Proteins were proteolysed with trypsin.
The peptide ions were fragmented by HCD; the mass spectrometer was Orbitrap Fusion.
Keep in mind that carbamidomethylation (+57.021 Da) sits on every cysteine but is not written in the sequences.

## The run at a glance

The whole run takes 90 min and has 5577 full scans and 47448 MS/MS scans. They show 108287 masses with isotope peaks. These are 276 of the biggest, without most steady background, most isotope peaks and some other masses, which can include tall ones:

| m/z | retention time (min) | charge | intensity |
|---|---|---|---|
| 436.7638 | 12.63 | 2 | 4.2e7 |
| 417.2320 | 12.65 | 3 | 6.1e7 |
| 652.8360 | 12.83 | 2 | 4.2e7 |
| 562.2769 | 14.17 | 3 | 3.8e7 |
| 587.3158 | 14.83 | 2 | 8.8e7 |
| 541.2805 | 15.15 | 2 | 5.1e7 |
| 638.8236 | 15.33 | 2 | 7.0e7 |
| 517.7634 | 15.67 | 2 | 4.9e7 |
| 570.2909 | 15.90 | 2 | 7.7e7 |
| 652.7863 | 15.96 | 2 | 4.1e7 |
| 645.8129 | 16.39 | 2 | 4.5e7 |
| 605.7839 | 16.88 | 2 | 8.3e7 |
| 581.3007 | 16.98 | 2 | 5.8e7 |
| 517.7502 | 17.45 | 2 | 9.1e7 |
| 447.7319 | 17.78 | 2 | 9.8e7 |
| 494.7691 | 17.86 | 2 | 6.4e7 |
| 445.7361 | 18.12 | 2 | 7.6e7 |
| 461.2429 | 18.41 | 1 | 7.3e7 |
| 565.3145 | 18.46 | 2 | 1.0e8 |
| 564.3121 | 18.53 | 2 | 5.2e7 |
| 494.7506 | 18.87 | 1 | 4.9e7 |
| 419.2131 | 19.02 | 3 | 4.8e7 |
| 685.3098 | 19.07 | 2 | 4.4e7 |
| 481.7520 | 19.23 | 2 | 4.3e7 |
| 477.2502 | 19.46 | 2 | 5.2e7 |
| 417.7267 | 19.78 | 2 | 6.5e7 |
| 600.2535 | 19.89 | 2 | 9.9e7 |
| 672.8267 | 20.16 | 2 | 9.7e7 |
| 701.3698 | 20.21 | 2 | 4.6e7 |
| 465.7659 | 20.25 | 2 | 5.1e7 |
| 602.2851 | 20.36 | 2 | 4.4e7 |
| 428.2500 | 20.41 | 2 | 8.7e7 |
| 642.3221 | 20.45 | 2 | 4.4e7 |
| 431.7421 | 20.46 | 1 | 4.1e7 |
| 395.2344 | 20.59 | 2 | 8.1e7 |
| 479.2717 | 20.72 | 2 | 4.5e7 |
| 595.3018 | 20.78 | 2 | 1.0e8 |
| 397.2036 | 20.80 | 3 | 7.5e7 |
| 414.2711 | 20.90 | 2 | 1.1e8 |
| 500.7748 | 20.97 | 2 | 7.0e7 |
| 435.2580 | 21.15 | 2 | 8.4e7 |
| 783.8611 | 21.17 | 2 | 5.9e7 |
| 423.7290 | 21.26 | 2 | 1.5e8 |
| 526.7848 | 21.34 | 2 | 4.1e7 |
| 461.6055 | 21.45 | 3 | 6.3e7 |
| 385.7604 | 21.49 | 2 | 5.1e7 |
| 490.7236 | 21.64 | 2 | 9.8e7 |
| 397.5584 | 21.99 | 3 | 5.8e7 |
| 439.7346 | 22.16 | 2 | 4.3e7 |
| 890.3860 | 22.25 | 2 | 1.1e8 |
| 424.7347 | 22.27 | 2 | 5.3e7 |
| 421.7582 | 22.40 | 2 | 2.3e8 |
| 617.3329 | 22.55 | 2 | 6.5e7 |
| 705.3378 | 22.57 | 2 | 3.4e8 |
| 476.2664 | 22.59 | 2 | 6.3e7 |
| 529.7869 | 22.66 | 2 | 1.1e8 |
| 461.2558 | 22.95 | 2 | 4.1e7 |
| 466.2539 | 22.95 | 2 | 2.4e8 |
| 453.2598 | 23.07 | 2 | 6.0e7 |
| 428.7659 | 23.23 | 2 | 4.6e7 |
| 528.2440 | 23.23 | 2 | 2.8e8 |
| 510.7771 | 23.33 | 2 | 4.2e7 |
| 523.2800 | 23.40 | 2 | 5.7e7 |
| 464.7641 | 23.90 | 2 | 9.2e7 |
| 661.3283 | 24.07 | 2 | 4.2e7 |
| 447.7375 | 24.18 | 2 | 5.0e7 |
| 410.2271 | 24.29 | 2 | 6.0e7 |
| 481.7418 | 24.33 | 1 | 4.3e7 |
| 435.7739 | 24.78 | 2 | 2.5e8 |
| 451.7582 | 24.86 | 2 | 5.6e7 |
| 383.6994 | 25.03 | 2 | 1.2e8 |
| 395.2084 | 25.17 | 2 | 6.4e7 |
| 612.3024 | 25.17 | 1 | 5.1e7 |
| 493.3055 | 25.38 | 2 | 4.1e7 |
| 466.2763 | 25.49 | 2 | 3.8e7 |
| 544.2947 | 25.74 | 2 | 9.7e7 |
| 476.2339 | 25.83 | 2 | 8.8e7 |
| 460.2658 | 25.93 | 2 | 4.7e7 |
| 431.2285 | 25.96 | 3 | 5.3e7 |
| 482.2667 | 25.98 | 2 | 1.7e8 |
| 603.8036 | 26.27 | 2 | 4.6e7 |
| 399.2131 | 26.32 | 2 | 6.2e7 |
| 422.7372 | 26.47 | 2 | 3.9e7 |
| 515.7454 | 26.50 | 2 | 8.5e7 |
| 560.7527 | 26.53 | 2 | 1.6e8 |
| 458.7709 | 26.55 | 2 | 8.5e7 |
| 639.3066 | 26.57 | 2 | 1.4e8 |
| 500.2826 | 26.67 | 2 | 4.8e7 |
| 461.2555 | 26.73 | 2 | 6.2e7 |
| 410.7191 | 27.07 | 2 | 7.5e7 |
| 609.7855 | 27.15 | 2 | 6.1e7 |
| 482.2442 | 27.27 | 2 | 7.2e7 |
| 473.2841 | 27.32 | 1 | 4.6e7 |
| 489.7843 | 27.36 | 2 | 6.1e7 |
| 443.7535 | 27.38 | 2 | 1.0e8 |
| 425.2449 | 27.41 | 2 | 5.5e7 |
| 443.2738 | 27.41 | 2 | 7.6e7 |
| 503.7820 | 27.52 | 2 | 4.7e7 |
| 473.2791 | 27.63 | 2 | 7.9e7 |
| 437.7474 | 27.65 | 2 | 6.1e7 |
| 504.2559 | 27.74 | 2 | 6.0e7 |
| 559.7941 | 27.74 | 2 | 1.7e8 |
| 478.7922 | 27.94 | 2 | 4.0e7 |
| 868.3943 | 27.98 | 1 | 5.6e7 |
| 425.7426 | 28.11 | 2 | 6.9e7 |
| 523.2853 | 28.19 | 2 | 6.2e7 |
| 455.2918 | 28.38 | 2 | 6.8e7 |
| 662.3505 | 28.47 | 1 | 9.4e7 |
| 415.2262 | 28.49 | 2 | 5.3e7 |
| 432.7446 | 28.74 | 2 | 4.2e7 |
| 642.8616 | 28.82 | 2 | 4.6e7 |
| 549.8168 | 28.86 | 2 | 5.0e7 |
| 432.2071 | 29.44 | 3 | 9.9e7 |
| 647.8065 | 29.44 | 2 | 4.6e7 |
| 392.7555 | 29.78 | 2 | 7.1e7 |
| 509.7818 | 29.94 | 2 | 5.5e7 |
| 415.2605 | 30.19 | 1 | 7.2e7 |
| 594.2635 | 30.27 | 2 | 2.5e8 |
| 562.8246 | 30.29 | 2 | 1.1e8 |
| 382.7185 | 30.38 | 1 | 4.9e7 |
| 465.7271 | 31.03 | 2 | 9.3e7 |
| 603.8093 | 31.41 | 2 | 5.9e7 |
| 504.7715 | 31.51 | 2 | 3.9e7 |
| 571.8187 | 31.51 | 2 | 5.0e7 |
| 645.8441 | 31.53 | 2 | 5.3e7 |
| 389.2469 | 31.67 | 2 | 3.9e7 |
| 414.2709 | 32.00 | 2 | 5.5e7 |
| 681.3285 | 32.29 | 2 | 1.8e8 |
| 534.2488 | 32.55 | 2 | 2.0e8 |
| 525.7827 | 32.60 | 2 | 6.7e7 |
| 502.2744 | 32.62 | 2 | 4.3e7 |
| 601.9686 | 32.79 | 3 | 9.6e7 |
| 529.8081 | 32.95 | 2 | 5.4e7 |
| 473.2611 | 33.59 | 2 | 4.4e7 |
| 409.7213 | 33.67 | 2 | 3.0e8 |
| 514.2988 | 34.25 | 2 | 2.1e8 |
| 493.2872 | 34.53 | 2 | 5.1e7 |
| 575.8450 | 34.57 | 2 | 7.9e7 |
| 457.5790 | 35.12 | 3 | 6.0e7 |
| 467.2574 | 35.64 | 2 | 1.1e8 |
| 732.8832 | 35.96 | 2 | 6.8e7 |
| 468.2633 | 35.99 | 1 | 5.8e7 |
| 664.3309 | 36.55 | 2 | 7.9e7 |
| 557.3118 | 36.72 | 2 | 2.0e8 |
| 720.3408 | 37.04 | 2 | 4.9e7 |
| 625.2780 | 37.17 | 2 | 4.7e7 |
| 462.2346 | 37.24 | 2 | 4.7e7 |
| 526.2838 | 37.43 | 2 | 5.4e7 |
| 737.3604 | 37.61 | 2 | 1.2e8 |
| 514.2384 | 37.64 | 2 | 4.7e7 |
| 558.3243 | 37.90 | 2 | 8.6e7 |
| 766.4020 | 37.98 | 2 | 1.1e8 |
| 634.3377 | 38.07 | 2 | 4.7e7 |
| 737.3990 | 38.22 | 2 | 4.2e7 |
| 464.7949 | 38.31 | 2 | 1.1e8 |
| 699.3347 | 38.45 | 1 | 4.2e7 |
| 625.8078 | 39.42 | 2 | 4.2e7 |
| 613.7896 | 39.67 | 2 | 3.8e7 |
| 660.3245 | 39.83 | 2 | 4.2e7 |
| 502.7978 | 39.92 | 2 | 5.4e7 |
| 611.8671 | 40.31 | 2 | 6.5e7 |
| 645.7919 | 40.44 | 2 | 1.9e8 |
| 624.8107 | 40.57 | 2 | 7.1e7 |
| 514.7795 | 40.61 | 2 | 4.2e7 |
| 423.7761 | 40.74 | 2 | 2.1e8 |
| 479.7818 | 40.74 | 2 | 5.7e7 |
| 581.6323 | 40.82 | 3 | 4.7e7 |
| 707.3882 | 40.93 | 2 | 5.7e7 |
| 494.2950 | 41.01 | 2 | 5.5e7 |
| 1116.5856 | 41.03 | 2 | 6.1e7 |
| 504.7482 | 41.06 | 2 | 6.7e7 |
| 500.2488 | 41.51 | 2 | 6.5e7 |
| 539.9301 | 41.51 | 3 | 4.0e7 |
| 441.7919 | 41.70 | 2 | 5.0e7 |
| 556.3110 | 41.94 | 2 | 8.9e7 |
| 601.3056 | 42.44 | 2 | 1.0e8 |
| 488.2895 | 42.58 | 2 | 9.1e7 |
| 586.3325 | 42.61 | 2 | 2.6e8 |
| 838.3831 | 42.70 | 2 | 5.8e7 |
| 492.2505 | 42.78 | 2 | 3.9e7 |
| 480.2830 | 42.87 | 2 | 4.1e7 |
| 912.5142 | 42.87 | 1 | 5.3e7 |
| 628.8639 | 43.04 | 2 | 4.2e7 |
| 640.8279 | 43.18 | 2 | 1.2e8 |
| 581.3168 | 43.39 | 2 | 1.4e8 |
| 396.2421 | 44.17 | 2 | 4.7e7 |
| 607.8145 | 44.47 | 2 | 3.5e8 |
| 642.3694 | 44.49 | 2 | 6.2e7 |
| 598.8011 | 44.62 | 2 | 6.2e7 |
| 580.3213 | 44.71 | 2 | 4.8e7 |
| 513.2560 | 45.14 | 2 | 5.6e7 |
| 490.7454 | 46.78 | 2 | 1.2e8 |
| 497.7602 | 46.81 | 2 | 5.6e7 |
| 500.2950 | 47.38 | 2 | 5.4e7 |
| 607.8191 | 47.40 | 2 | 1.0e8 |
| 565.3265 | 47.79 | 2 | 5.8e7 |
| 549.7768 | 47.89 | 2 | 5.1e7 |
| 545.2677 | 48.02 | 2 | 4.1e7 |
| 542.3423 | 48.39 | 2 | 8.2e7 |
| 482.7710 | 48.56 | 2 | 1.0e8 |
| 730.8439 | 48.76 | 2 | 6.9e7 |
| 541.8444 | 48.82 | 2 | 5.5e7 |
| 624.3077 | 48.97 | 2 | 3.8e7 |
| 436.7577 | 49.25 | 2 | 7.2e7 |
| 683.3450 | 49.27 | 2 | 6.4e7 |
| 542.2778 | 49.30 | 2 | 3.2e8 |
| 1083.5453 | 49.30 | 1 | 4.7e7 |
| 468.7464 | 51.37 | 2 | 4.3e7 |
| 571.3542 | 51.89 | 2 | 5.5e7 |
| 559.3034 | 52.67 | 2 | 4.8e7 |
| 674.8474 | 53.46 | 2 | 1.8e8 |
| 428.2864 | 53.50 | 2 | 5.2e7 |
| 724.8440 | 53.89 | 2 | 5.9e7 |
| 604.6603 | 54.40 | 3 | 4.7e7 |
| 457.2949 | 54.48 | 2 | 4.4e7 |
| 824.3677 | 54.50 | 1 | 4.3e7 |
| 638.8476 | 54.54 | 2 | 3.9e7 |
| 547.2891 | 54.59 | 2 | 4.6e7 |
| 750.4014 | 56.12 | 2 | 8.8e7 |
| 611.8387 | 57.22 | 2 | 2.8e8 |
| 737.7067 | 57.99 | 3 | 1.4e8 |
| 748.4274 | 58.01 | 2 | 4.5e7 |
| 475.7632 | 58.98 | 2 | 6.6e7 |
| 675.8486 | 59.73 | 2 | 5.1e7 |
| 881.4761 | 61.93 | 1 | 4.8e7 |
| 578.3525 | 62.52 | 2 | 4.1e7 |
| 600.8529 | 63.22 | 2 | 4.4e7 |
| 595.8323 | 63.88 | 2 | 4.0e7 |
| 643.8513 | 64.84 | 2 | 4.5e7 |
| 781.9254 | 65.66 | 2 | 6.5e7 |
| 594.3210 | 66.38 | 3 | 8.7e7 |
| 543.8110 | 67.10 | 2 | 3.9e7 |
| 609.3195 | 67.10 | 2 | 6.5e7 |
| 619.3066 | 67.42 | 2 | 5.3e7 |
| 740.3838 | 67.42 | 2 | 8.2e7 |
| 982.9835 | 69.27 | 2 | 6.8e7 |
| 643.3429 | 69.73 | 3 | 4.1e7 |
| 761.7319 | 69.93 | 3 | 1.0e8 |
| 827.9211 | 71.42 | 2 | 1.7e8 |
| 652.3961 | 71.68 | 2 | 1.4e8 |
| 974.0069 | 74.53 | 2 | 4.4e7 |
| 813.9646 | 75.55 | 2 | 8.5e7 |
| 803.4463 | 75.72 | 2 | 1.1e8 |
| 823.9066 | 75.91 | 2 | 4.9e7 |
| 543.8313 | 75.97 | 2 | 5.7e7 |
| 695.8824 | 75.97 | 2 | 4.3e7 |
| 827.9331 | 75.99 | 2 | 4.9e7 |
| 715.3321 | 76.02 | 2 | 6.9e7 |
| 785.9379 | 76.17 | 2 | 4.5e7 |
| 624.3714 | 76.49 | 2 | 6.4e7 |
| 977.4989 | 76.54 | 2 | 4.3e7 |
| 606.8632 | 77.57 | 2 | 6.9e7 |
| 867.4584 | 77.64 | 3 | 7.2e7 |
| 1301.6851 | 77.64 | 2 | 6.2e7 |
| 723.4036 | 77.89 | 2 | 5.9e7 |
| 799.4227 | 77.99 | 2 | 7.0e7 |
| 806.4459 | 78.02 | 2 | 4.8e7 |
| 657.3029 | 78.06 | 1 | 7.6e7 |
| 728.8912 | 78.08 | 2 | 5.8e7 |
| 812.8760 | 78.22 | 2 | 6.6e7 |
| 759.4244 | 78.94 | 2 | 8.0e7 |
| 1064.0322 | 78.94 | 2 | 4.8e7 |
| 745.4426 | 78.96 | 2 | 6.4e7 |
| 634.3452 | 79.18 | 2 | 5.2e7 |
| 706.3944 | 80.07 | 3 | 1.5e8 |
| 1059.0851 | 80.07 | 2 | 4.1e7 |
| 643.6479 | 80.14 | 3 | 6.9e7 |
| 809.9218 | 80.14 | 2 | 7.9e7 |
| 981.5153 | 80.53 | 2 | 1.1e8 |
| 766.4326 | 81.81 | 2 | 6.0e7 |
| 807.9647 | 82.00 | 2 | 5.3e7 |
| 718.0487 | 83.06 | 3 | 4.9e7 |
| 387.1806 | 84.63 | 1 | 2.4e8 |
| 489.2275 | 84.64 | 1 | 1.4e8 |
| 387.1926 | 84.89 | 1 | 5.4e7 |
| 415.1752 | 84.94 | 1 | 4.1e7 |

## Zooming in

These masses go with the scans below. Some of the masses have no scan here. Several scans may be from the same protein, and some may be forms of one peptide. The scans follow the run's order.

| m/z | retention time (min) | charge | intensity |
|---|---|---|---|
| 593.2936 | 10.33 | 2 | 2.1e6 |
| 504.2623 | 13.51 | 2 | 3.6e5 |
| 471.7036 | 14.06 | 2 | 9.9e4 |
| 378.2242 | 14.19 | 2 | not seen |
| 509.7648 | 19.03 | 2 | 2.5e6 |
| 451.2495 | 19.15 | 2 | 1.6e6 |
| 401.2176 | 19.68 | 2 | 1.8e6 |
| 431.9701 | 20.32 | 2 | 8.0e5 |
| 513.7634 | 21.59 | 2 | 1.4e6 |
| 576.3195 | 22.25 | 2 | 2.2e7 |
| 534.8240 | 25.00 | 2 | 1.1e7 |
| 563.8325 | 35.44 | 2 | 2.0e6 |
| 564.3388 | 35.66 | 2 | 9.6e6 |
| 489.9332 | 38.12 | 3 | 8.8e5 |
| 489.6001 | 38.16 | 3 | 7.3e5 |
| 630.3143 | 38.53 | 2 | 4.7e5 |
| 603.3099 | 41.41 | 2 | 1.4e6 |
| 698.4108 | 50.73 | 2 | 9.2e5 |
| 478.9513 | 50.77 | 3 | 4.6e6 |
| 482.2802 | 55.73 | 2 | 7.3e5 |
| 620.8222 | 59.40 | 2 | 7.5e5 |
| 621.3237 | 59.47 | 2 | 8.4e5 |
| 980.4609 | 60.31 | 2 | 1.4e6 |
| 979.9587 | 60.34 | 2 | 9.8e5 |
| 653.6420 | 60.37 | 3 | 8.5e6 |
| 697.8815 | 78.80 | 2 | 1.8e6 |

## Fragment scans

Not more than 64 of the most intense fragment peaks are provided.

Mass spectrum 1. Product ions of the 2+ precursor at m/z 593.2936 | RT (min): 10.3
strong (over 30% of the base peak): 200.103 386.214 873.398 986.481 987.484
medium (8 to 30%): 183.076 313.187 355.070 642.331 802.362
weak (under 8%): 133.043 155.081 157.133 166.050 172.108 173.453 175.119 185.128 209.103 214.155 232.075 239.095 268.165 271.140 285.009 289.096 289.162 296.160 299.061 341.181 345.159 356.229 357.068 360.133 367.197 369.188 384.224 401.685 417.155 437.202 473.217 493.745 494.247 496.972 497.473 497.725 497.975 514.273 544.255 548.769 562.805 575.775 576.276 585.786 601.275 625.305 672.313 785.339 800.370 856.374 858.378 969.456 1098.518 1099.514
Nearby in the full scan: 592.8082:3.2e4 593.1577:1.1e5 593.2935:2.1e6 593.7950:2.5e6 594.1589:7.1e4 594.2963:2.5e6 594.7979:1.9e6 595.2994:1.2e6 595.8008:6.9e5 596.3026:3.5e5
Peak assignments: {"133.043": "Imm-C(cam)", "157.133": "int. IA-CO", "172.108": "a(2)", "175.119": "y(1)", "183.076": "b(2)-NH3", "185.128": "int. IA", "200.103": "b(2)", "232.075": "int. AC", "289.096": "int. CQ", "289.162": "y(2)", "296.160": "b(3)-NH3", "313.187": "b(3)", "345.159": "int. IAC", "356.229": "a(4)", "360.133": "int. ACQ", "367.197": "b(4)-NH3", "369.188": "y(3)-NH3", "384.224": "b(4)", "386.214": "y(3)", "401.685": "y(6)++", "417.155": "int. CQQ", "437.202": "y(7)++", "473.217": "int. QIAC", "493.745": "y(8)++", "514.273": "y(4)", "544.255": "b(5)", "625.305": "y(5)-NH3", "642.331": "y(5)", "672.313": "b(6)", "785.339": "y(6)-NH3", "800.370": "b(7)", "802.362": "y(6)", "856.374": "y(7)-NH3", "873.398": "y(7)", "969.456": "y(8)-NH3", "986.481": "y(8)", "987.484": "y(8) 13C"}
Match: AQIACQQPNR [99%]

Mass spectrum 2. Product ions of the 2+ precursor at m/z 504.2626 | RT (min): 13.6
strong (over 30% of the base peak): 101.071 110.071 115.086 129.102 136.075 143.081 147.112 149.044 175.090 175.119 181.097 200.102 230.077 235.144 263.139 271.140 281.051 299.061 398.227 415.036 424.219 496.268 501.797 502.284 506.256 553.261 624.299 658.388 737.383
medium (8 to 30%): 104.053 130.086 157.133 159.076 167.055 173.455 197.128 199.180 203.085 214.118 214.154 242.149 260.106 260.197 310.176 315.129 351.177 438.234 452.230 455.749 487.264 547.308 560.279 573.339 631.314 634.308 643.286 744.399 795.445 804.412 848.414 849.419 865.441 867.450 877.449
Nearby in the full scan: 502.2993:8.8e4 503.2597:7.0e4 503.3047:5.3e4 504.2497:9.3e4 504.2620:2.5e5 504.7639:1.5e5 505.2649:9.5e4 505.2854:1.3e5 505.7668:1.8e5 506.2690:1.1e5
Peak assignments: {"101.071": "Imm-Q", "115.086": "a(2)", "129.102": "y(1)-H2O", "130.086": "y(1)-NH3", "136.075": "Imm-Y", "143.081": "b(2)", "147.112": "y(1)", "271.140": "b(3)", "310.176": "y(2)", "315.129": "int. ADQ", "424.219": "y(7)-H2O++", "438.234": "y(3)", "553.261": "y(4)", "624.299": "y(5)", "737.383": "y(6)", "848.414": "y(7)-NH3", "865.441": "y(7)"}
Match: AAQLADQYK [99%]

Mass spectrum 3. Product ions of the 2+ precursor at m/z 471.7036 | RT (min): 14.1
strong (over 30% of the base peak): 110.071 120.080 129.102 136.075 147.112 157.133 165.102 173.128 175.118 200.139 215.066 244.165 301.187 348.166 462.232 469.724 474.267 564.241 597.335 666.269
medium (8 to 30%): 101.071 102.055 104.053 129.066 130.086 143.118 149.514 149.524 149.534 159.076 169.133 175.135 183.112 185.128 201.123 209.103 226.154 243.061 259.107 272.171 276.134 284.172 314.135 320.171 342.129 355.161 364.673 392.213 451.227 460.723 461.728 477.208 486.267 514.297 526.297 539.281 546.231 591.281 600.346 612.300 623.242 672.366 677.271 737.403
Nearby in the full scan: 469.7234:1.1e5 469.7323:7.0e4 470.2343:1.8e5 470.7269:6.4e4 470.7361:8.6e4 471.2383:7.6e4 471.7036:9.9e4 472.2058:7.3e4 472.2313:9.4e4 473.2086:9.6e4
Peak assignments: none made
Match: unknown

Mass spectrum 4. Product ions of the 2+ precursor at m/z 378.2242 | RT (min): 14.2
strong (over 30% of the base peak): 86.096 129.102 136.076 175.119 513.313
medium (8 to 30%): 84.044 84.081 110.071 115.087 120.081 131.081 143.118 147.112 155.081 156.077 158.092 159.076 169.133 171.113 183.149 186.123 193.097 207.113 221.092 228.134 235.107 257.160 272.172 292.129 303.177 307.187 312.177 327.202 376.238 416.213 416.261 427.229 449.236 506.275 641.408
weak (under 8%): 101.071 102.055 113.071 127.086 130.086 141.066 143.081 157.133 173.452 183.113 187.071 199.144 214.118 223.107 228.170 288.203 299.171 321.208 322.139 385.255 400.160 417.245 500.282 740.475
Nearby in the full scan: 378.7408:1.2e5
Peak assignments: {"84.044": "Imm-E-H2O", "86.096": "Imm-L/I", "102.055": "Imm-E", "158.092": "y(1)-NH3", "175.119": "y(1)", "257.160": "y(5)++", "416.261": "y(4)", "513.313": "y(5)"}
Match: LEPAVAR [10%]; else AAPVELR [5%]; else LPEAVAR [5%]
Probable co-eluting peptide: TGYAVKPIAGR, 3+, precursor 378.22. Ions: b(2) 159.076, y(3) 303.177, b(3) 322.139, y(6) 641.408, y(7) 740.475

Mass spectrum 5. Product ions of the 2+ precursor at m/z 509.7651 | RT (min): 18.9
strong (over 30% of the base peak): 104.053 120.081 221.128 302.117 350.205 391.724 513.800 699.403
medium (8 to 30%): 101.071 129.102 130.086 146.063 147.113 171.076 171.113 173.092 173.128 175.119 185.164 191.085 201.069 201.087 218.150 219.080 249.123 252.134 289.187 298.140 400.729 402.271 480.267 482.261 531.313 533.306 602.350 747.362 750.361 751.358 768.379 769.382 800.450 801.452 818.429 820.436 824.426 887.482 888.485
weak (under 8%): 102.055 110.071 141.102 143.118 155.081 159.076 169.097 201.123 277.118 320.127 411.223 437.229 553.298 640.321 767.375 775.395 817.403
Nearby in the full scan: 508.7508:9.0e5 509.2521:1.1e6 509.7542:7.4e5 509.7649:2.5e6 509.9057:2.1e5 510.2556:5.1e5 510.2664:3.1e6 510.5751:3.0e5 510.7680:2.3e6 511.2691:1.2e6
Peak assignments: {"102.055": "Imm-E", "104.053": "Imm-M", "129.102": "y(1)-H2O", "130.086": "y(1)-NH3", "141.102": "int. PA-CO", "147.113": "y(1)", "169.097": "int. PA", "173.092": "int. AE-CO", "191.085": "a(2)", "201.069": "b(2)-H2O", "201.087": "int. AE", "201.123": "y(2)-NH3", "218.150": "y(2)", "219.080": "b(2)", "289.187": "y(3)", "298.140": "int. PAE", "302.117": "b(3)-H2O", "320.127": "b(3)", "350.205": "y(7)++", "391.724": "y(8)-H2O++", "400.729": "y(8)++", "402.271": "y(4)", "411.223": "int. PAEI", "482.261": "int. PAEIA", "531.313": "y(5)", "553.298": "int. PAEIAA", "602.350": "y(6)", "699.403": "y(7)", "800.450": "y(8)", "887.482": "y(9)", "888.485": "y(9) 13C"}
Match: MSTPAEIAAK [99%]

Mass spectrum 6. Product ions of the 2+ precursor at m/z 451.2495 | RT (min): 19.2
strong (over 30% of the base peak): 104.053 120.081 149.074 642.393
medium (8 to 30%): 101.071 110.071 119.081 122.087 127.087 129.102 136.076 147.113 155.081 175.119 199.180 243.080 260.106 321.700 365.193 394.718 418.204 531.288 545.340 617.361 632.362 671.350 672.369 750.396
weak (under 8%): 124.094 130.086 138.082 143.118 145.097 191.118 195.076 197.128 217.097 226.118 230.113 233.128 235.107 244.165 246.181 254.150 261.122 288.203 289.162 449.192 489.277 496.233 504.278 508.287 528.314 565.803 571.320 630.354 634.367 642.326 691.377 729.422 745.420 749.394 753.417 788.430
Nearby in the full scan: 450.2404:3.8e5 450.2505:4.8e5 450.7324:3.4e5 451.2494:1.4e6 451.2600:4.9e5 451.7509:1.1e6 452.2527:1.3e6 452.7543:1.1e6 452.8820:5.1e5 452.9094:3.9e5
Peak assignments: {"101.071": "Imm-Q", "104.053": "Imm-M", "175.119": "y(1)", "243.080": "b(2)-NH3", "254.150": "int. PGV", "260.106": "b(2)", "288.203": "y(2)", "321.700": "y(6)++", "528.314": "y(5)-NH3", "545.340": "y(5)", "642.393": "y(6)"}
Match: MQPGVTLR [95%]

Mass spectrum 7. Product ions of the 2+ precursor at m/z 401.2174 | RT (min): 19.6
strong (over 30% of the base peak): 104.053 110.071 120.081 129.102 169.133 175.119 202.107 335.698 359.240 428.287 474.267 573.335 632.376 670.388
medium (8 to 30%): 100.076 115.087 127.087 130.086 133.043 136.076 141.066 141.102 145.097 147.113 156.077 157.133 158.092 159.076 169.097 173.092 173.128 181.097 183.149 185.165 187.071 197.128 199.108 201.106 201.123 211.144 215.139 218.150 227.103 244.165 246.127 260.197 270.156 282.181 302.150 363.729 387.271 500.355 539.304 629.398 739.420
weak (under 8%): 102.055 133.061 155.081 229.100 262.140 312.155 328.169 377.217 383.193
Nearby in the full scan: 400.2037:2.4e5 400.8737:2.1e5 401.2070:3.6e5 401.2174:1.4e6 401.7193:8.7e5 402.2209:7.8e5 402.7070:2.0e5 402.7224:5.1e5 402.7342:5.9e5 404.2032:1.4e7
Peak assignments: {"104.053": "Imm-M", "158.092": "y(1)-NH3", "175.119": "y(1)", "201.106": "a(2)", "229.100": "b(2)", "312.155": "int. PVD", "328.169": "b(3)", "335.698": "y(6)++", "359.240": "y(3)", "383.193": "int. PVDA", "474.267": "y(4)", "573.335": "y(5)", "670.388": "y(6)"}
Match: MPVDAIR [99%]

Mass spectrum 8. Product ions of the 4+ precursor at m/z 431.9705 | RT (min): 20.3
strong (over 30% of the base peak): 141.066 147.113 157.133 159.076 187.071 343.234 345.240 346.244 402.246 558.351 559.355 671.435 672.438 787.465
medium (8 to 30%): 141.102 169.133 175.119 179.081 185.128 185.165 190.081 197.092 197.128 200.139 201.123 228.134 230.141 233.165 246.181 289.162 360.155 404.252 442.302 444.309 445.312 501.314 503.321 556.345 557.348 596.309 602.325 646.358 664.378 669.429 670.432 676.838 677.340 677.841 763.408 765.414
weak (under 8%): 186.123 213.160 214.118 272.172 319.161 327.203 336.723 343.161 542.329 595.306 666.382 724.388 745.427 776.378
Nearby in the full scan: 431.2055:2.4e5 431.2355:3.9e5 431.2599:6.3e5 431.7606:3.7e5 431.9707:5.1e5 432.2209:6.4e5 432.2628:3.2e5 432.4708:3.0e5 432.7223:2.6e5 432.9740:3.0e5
Peak assignments: {"147.113": "y(1)", "157.133": "a(2)", "185.128": "b(2)", "595.306": "y(11)++", "676.838": "y(12)++", "677.340": "y(12)++ 13C", "677.841": "y(12)++ 13C2", "776.378": "y(7)"}
Match: ALGEYGDKLEAGEKDK isolated at M+2 [55%]

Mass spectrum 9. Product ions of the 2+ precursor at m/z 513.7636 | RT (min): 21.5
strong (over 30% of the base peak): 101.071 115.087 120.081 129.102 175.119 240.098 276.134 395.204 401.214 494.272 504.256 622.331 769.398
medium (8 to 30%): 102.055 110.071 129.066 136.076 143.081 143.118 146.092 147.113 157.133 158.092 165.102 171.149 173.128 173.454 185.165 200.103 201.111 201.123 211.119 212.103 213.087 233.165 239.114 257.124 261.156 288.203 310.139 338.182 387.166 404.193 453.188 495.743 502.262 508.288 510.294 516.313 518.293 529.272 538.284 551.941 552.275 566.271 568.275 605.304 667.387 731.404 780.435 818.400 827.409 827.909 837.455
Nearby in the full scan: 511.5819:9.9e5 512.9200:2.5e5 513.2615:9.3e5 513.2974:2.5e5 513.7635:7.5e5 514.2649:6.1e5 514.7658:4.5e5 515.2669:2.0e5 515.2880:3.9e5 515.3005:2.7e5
Peak assignments: {"101.071": "a(1)", "120.081": "Imm-F", "136.076": "Imm-Y", "158.092": "y(1)-NH3", "175.119": "y(1)", "239.114": "b(2)-H2O", "240.098": "b(2)-NH3", "257.124": "b(2)", "276.134": "int. QF", "338.182": "y(2)", "387.166": "b(3)-NH3", "395.204": "y(3)", "404.193": "b(3)", "494.272": "y(4)", "504.256": "prec-H2O++", "605.304": "y(5)-NH3", "622.331": "y(5)", "769.398": "y(6)"}
Match: QQFQVGYR isolated at M+1 [99%]

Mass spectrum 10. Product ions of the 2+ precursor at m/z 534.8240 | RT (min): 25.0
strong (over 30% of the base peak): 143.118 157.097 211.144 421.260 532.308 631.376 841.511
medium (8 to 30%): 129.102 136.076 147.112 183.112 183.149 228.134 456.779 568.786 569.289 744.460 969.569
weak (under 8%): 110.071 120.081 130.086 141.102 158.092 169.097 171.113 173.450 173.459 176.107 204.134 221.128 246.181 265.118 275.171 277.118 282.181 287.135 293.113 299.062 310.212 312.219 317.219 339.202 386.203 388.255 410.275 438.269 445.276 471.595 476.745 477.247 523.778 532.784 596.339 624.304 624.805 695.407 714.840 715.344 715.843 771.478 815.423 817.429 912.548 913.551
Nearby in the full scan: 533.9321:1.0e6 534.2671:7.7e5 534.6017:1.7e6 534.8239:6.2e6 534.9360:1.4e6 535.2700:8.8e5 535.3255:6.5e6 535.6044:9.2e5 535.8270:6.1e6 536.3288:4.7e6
Peak assignments: {"129.102": "a(2)", "130.086": "y(1)-NH3", "141.102": "int. AP-CO", "143.118": "int. AV-CO", "147.112": "y(1)", "157.097": "b(2)", "169.097": "int. AP", "171.113": "int. AV", "183.149": "int. PL-CO", "211.144": "int. PL", "228.134": "b(3)", "246.181": "y(2)", "282.181": "int. APL", "287.135": "int. SGAA", "310.212": "int. PLV", "317.219": "y(3)", "339.202": "int. GAPL", "388.255": "y(4)", "410.275": "a(5)", "421.260": "y(9)++", "438.269": "b(5)", "445.276": "y(5)", "456.779": "y(10)++", "532.308": "y(6)", "631.376": "y(7)", "744.460": "y(8)", "841.511": "y(9)", "912.548": "y(10)", "969.569": "y(11)"}
Match: VGAPLVSGAAVK [99%]

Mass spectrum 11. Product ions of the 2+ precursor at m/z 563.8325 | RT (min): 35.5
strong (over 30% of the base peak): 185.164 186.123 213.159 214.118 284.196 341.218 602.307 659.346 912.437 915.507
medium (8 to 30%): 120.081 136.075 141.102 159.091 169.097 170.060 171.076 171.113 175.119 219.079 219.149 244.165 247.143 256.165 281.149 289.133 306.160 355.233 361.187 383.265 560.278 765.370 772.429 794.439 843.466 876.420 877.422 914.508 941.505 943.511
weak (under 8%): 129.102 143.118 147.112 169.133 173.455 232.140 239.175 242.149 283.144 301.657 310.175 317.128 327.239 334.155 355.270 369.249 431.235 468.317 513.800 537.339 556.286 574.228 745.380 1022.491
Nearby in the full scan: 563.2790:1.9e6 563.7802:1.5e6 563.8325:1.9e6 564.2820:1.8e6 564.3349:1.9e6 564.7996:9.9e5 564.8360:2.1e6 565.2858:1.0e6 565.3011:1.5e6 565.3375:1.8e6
Peak assignments: {"175.119": "y(1)", "185.164": "a(2)", "213.159": "b(2)", "232.140": "y(2)", "242.149": "int. VAA", "256.165": "int. AAL", "284.196": "b(3)", "327.239": "a(4)", "355.233": "b(4)", "431.235": "y(4)", "468.317": "b(5)", "560.278": "y(5)", "659.346": "y(6)", "772.429": "y(7)", "843.466": "y(8)", "914.508": "y(9)", "915.507": "y(9) 13C"}
Match: LVAALVEQAGR [99%]
Probable co-eluting peptide: WFEQPVPPK, 2+, precursor 564.30. Ions: y(1) 147.112, y(2) 244.165, b(2) 334.155, y(3) 341.218, y(5) 537.339, y(7) 794.439, y(8) 941.505

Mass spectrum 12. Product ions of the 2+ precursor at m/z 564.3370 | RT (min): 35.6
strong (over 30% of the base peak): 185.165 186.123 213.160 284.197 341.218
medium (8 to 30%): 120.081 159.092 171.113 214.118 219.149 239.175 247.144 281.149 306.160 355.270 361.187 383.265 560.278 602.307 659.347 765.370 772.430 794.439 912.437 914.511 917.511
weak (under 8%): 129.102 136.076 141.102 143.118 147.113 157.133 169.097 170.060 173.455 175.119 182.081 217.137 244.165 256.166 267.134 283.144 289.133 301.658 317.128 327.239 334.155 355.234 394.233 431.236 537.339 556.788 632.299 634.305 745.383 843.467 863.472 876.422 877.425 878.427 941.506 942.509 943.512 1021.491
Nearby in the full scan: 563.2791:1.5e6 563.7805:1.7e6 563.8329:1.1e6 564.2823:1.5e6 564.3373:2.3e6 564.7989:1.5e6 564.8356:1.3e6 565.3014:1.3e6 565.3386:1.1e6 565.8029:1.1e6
Peak assignments: {"175.119": "y(1)", "185.165": "a(2)", "213.160": "b(2)", "256.166": "int. AAL", "284.197": "b(3)", "327.239": "a(4)", "355.234": "b(4)", "431.236": "y(4)", "560.278": "y(5)", "659.347": "y(6)", "772.430": "y(7)", "843.467": "y(8)", "914.511": "y(9)"}
Match: LVAALVEQAGR isolated at M+1 [90%]

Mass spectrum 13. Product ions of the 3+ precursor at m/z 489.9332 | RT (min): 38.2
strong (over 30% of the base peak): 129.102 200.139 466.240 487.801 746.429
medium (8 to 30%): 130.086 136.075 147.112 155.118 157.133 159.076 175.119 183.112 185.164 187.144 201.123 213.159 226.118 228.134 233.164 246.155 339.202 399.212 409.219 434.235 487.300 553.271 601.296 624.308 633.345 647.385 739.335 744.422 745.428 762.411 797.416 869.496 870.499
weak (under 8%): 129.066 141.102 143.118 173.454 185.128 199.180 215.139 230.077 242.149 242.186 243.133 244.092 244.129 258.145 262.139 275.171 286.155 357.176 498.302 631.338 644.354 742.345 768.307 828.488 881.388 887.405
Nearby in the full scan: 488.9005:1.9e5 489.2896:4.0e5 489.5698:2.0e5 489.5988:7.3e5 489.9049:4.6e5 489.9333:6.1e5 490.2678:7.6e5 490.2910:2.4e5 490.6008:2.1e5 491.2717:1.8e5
Peak assignments: {"136.075": "Imm-Y", "175.119": "y(1)", "242.186": "b(2)", "246.155": "y(2)", "409.219": "y(3)", "466.240": "y(4)", "553.271": "y(5)", "624.308": "y(6)", "739.335": "y(7)"}
Match: IKPQLFDASGYAR isolated at M+2 [99%]

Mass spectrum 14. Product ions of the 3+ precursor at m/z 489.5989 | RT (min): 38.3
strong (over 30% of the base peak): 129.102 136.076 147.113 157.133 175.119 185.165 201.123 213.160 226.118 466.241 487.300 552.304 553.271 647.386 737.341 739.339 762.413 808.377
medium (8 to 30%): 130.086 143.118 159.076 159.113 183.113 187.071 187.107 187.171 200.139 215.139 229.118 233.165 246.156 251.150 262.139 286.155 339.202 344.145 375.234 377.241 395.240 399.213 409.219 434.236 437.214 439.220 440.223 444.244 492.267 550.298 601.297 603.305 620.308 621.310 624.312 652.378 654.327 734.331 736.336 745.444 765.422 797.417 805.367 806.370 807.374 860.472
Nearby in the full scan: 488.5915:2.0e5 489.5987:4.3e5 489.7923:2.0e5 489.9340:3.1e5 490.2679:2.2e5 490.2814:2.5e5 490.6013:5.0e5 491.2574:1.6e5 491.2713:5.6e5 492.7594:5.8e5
Peak assignments: {"136.076": "Imm-Y", "175.119": "y(1)", "246.156": "y(2)", "409.219": "y(3)", "466.241": "y(4)", "492.267": "b(9)-NH3++", "553.271": "y(5)", "624.312": "y(6)", "739.339": "y(7)"}
Match: IKPQLFDASGYAR isolated at M+1 [99%]

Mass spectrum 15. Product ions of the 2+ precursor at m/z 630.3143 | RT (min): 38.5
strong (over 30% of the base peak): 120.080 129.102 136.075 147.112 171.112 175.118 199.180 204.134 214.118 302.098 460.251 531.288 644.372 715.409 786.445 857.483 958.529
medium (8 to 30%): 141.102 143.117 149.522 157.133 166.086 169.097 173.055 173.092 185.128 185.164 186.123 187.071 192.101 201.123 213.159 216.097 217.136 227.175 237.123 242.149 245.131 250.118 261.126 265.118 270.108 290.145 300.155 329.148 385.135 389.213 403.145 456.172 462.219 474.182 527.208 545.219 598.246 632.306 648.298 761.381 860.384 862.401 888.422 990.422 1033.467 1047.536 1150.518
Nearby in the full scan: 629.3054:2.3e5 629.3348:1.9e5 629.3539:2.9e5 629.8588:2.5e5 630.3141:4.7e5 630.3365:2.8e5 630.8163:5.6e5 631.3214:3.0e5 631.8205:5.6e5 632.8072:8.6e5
Peak assignments: {"173.055": "b(2)", "175.118": "y(1)", "214.118": "int. AAA", "242.149": "int. AAV", "290.145": "y(2)", "302.098": "b(3)", "385.135": "b(4)-H2O", "389.213": "y(3)", "403.145": "b(4)", "456.172": "b(5)-H2O", "460.251": "y(4)", "474.182": "b(5)", "527.208": "b(6)-H2O", "531.288": "y(5)", "545.219": "b(6)", "598.246": "b(7)-H2O", "644.372": "y(6)", "715.409": "y(7)", "786.445": "y(8)", "857.483": "y(9)", "958.529": "y(10)"}
Match: DGETAAALAAVDR [99%]

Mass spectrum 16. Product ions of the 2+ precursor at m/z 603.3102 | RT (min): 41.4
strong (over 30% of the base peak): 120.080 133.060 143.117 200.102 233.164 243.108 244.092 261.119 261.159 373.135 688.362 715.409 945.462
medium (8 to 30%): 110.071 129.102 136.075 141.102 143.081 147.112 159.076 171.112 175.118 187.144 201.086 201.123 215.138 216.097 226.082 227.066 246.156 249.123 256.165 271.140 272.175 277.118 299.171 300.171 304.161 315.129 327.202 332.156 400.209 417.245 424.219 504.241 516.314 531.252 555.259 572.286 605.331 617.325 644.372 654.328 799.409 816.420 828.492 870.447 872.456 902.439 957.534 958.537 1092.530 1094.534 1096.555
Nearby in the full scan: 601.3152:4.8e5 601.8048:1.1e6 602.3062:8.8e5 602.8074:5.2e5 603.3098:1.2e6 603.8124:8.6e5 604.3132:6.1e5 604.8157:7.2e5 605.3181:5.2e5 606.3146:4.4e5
Peak assignments: {"120.080": "Imm-F", "175.118": "y(1)", "233.164": "a(2)", "246.156": "y(2)", "261.159": "b(2)", "504.241": "y(4)", "617.325": "y(5)", "688.362": "y(6)", "816.420": "y(7)", "945.462": "y(8)", "1092.530": "y(9)"}
Match: LFEQALEEAR [99%]

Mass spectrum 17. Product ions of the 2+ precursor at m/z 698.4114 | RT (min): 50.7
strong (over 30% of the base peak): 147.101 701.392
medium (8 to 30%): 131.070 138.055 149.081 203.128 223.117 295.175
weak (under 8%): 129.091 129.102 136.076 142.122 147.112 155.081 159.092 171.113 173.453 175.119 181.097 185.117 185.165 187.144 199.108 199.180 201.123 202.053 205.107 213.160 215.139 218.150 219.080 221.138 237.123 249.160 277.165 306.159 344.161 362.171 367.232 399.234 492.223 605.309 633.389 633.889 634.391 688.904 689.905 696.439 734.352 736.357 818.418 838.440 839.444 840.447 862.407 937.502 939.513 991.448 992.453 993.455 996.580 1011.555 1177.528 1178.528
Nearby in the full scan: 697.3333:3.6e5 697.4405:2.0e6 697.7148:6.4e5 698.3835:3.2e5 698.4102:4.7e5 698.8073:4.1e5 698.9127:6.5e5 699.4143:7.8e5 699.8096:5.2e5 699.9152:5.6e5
Peak assignments: {"175.119": "y(1)", "215.139": "a(2)", "399.234": "b(3)", "633.389": "y(11)++", "633.889": "y(11)++ 13C", "634.391": "y(11)++ 13C2", "688.904": "prec-H2O++", "736.357": "b(6)-NH3", "937.502": "b(8)", "996.580": "y(9)"}
Match: ELRPEQAILGLR isolated at M+1 [35%]

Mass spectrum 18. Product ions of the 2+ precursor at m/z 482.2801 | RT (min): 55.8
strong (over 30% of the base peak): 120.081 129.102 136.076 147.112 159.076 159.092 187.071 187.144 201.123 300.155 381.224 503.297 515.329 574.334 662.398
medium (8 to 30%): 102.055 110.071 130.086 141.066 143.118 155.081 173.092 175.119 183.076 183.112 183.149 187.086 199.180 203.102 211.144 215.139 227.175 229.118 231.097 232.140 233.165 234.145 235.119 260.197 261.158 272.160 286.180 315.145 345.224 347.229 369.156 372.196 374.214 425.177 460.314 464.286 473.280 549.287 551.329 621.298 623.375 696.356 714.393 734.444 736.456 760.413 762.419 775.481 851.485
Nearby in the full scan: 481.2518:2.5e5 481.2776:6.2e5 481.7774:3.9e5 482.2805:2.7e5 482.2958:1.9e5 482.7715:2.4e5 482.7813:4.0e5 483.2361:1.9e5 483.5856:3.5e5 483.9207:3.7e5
Peak assignments: {"102.055": "Imm-E", "120.081": "Imm-F", "159.076": "a(2)", "175.119": "y(1)", "187.071": "b(2)", "232.140": "y(2)", "272.160": "a(3)", "300.155": "b(3)", "345.224": "y(3)", "515.329": "y(5)", "662.398": "y(6)", "775.481": "y(7)"}
Match: GEIFGIIGR isolated at M+2 [99%]

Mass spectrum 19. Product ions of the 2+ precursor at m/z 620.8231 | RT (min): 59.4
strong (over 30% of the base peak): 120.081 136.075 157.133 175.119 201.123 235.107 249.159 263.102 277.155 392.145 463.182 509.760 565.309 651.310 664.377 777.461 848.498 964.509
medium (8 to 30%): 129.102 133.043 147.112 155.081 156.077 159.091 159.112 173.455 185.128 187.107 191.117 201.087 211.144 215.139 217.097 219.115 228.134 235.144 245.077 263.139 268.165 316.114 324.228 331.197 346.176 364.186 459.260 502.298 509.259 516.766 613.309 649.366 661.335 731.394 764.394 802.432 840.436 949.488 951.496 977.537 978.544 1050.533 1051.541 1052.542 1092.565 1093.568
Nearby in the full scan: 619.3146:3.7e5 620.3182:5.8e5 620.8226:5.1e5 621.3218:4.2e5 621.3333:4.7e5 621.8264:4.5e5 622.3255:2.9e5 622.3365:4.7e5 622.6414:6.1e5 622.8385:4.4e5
Peak assignments: {"120.081": "Imm-F", "136.075": "Imm-Y", "175.119": "y(1)", "235.107": "a(2)", "263.102": "b(2)", "316.114": "int. DEA", "392.145": "b(3)", "463.182": "b(4)", "565.309": "y(4)", "664.377": "y(5)", "777.461": "y(6)", "848.498": "y(7)", "977.537": "y(8)", "978.544": "y(8) 13C", "1092.565": "y(9)", "1093.568": "y(9) 13C"}
Match: FDEAIVNYIR isolated at M+1 [98%]

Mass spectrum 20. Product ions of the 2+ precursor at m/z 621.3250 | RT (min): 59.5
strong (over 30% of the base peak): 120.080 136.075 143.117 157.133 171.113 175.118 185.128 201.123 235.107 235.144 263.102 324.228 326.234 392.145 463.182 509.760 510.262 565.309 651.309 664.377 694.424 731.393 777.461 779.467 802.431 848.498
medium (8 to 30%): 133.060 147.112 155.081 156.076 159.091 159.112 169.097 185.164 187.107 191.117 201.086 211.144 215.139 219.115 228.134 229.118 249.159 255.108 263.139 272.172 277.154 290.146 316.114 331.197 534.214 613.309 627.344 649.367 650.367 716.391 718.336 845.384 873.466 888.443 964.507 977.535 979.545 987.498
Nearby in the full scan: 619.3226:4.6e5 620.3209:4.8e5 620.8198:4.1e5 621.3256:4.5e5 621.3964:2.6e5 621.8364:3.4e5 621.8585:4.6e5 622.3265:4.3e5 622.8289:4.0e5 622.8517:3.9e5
Peak assignments: {"120.080": "Imm-F", "136.075": "Imm-Y", "175.118": "y(1)", "235.107": "a(2)", "263.102": "b(2)", "316.114": "int. DEA", "392.145": "b(3)", "463.182": "b(4)", "565.309": "y(4)", "664.377": "y(5)", "777.461": "y(6)", "848.498": "y(7)", "977.535": "y(8)"}
Match: FDEAIVNYIR isolated at M+2 [95%]

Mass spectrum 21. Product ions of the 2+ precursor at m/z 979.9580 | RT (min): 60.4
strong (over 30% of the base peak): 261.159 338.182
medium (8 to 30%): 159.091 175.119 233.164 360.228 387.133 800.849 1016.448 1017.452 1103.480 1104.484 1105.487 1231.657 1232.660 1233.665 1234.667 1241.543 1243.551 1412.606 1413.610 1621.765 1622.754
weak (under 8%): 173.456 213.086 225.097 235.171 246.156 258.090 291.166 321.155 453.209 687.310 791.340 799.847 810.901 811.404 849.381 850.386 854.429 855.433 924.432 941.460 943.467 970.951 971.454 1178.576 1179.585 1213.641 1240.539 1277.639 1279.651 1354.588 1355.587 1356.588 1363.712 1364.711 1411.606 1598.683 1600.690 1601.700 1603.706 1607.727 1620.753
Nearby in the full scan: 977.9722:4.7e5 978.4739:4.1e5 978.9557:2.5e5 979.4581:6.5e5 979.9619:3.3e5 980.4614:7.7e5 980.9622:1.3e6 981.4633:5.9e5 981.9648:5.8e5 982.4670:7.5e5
Peak assignments: {"159.091": "Imm-W", "175.119": "y(1)", "225.097": "int. HS", "233.164": "a(2)", "261.159": "b(2)", "321.155": "y(2)-NH3", "338.182": "y(2)", "360.228": "b(3)", "453.209": "y(3)", "687.310": "y(5)", "854.429": "b(7)", "855.433": "b(7) 13C", "924.432": "b(8)-NH3", "941.460": "b(8)", "1016.448": "y(8)", "1017.452": "y(8) 13C", "1103.480": "y(9)", "1104.484": "y(9) 13C", "1105.487": "y(9) 13C2", "1240.539": "y(10)", "1241.543": "y(10) 13C", "1354.588": "y(11)", "1355.587": "y(11) 13C", "1356.588": "y(11) 13C2", "1411.606": "y(12)", "1412.606": "y(12) 13C", "1413.610": "y(12) 13C2"}
Match: LFVWGNHSPTMYADYR isolated at M+2 [99%]

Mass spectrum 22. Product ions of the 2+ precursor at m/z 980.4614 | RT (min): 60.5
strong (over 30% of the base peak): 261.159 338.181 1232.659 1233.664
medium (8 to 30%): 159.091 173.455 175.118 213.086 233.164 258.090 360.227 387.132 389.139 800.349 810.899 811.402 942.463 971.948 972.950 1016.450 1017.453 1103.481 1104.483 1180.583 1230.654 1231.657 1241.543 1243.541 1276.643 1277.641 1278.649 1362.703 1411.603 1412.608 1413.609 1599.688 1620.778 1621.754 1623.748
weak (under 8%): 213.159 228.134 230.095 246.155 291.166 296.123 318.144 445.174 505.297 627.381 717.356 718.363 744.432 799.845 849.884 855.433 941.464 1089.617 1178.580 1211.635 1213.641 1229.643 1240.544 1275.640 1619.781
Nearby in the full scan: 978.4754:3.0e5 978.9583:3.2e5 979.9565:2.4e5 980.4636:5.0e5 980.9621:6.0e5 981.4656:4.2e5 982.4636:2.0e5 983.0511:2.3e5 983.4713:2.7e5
Peak assignments: {"159.091": "Imm-W", "175.118": "y(1)", "233.164": "a(2)", "261.159": "b(2)", "338.181": "y(2)", "360.227": "b(3)", "941.464": "b(8)", "942.463": "b(8) 13C", "1016.450": "y(8)", "1017.453": "y(8) 13C", "1103.481": "y(9)", "1104.483": "y(9) 13C", "1240.544": "y(10)", "1241.543": "y(10) 13C", "1411.603": "y(12)", "1412.608": "y(12) 13C", "1413.609": "y(12) 13C2"}
Match: LFVWGNHSPTMYADYR isolated at M+3 [99%]

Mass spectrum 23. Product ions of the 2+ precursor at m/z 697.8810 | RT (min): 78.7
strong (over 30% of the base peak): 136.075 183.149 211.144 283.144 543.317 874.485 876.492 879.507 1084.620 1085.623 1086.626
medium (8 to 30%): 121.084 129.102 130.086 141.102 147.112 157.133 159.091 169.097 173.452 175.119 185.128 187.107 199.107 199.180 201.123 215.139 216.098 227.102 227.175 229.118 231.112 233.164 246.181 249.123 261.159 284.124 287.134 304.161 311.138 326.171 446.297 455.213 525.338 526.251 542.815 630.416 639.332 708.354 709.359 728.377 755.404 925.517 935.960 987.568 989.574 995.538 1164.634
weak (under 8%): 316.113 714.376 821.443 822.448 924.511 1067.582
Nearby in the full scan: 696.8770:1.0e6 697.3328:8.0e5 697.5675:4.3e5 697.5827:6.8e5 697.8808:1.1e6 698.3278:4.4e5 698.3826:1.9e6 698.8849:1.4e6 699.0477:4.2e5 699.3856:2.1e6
Peak assignments: {"129.102": "y(1)-H2O", "130.086": "y(1)-NH3", "136.075": "Imm-Y", "147.112": "y(1)", "246.181": "y(2)", "283.144": "a(2)", "311.138": "b(2)", "316.113": "int. DEA", "326.171": "int. PID", "446.297": "y(4)", "455.213": "int. PIDE", "526.251": "int. PIDEA", "542.815": "y(10)++", "543.317": "y(10)++ 13C", "630.416": "y(6)", "639.332": "int. PIDEAL", "874.485": "y(8)", "987.568": "y(9)", "1084.620": "y(10)", "1085.623": "y(10) 13C", "1086.626": "y(10) 13C2"}
Match: FYPIDEALSLVK [99%]

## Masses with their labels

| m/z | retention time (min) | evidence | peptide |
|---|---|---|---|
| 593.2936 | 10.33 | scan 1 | AQIACQQPNR |
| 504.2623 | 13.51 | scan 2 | AAQLADQYK |
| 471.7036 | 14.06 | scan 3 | unlabelled |
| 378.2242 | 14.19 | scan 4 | LEPAVAR (only a guess) |
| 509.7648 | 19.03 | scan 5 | MSTPAEIAAK |
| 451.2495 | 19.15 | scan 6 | MQPGVTLR |
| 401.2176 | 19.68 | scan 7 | MPVDAIR |
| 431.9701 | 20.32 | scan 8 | ALGEYGDKLEAGEKDK isolated at M+2 (uncertain) |
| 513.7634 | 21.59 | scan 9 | QQFQVGYR isolated at M+1 |
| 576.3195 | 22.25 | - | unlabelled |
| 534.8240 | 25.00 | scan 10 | VGAPLVSGAAVK |
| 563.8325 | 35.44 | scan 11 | LVAALVEQAGR |
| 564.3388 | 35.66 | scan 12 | LVAALVEQAGR isolated at M+1 |
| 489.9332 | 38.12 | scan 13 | IKPQLFDASGYAR isolated at M+2 |
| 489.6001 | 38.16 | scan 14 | IKPQLFDASGYAR isolated at M+1 |
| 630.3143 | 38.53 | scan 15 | DGETAAALAAVDR |
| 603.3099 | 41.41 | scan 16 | LFEQALEEAR |
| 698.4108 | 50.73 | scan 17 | ELRPEQAILGLR isolated at M+1 (only a guess) |
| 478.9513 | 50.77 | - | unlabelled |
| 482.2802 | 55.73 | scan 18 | GEIFGIIGR isolated at M+2 |
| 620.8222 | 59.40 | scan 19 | FDEAIVNYIR isolated at M+1 |
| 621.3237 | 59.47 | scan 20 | FDEAIVNYIR isolated at M+2 |
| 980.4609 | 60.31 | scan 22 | LFVWGNHSPTMYADYR isolated at M+3 |
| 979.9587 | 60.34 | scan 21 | LFVWGNHSPTMYADYR isolated at M+2 |
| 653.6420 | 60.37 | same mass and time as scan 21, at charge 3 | LFVWGNHSPTMYADYR isolated at M+2 |
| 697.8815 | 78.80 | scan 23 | FYPIDEALSLVK |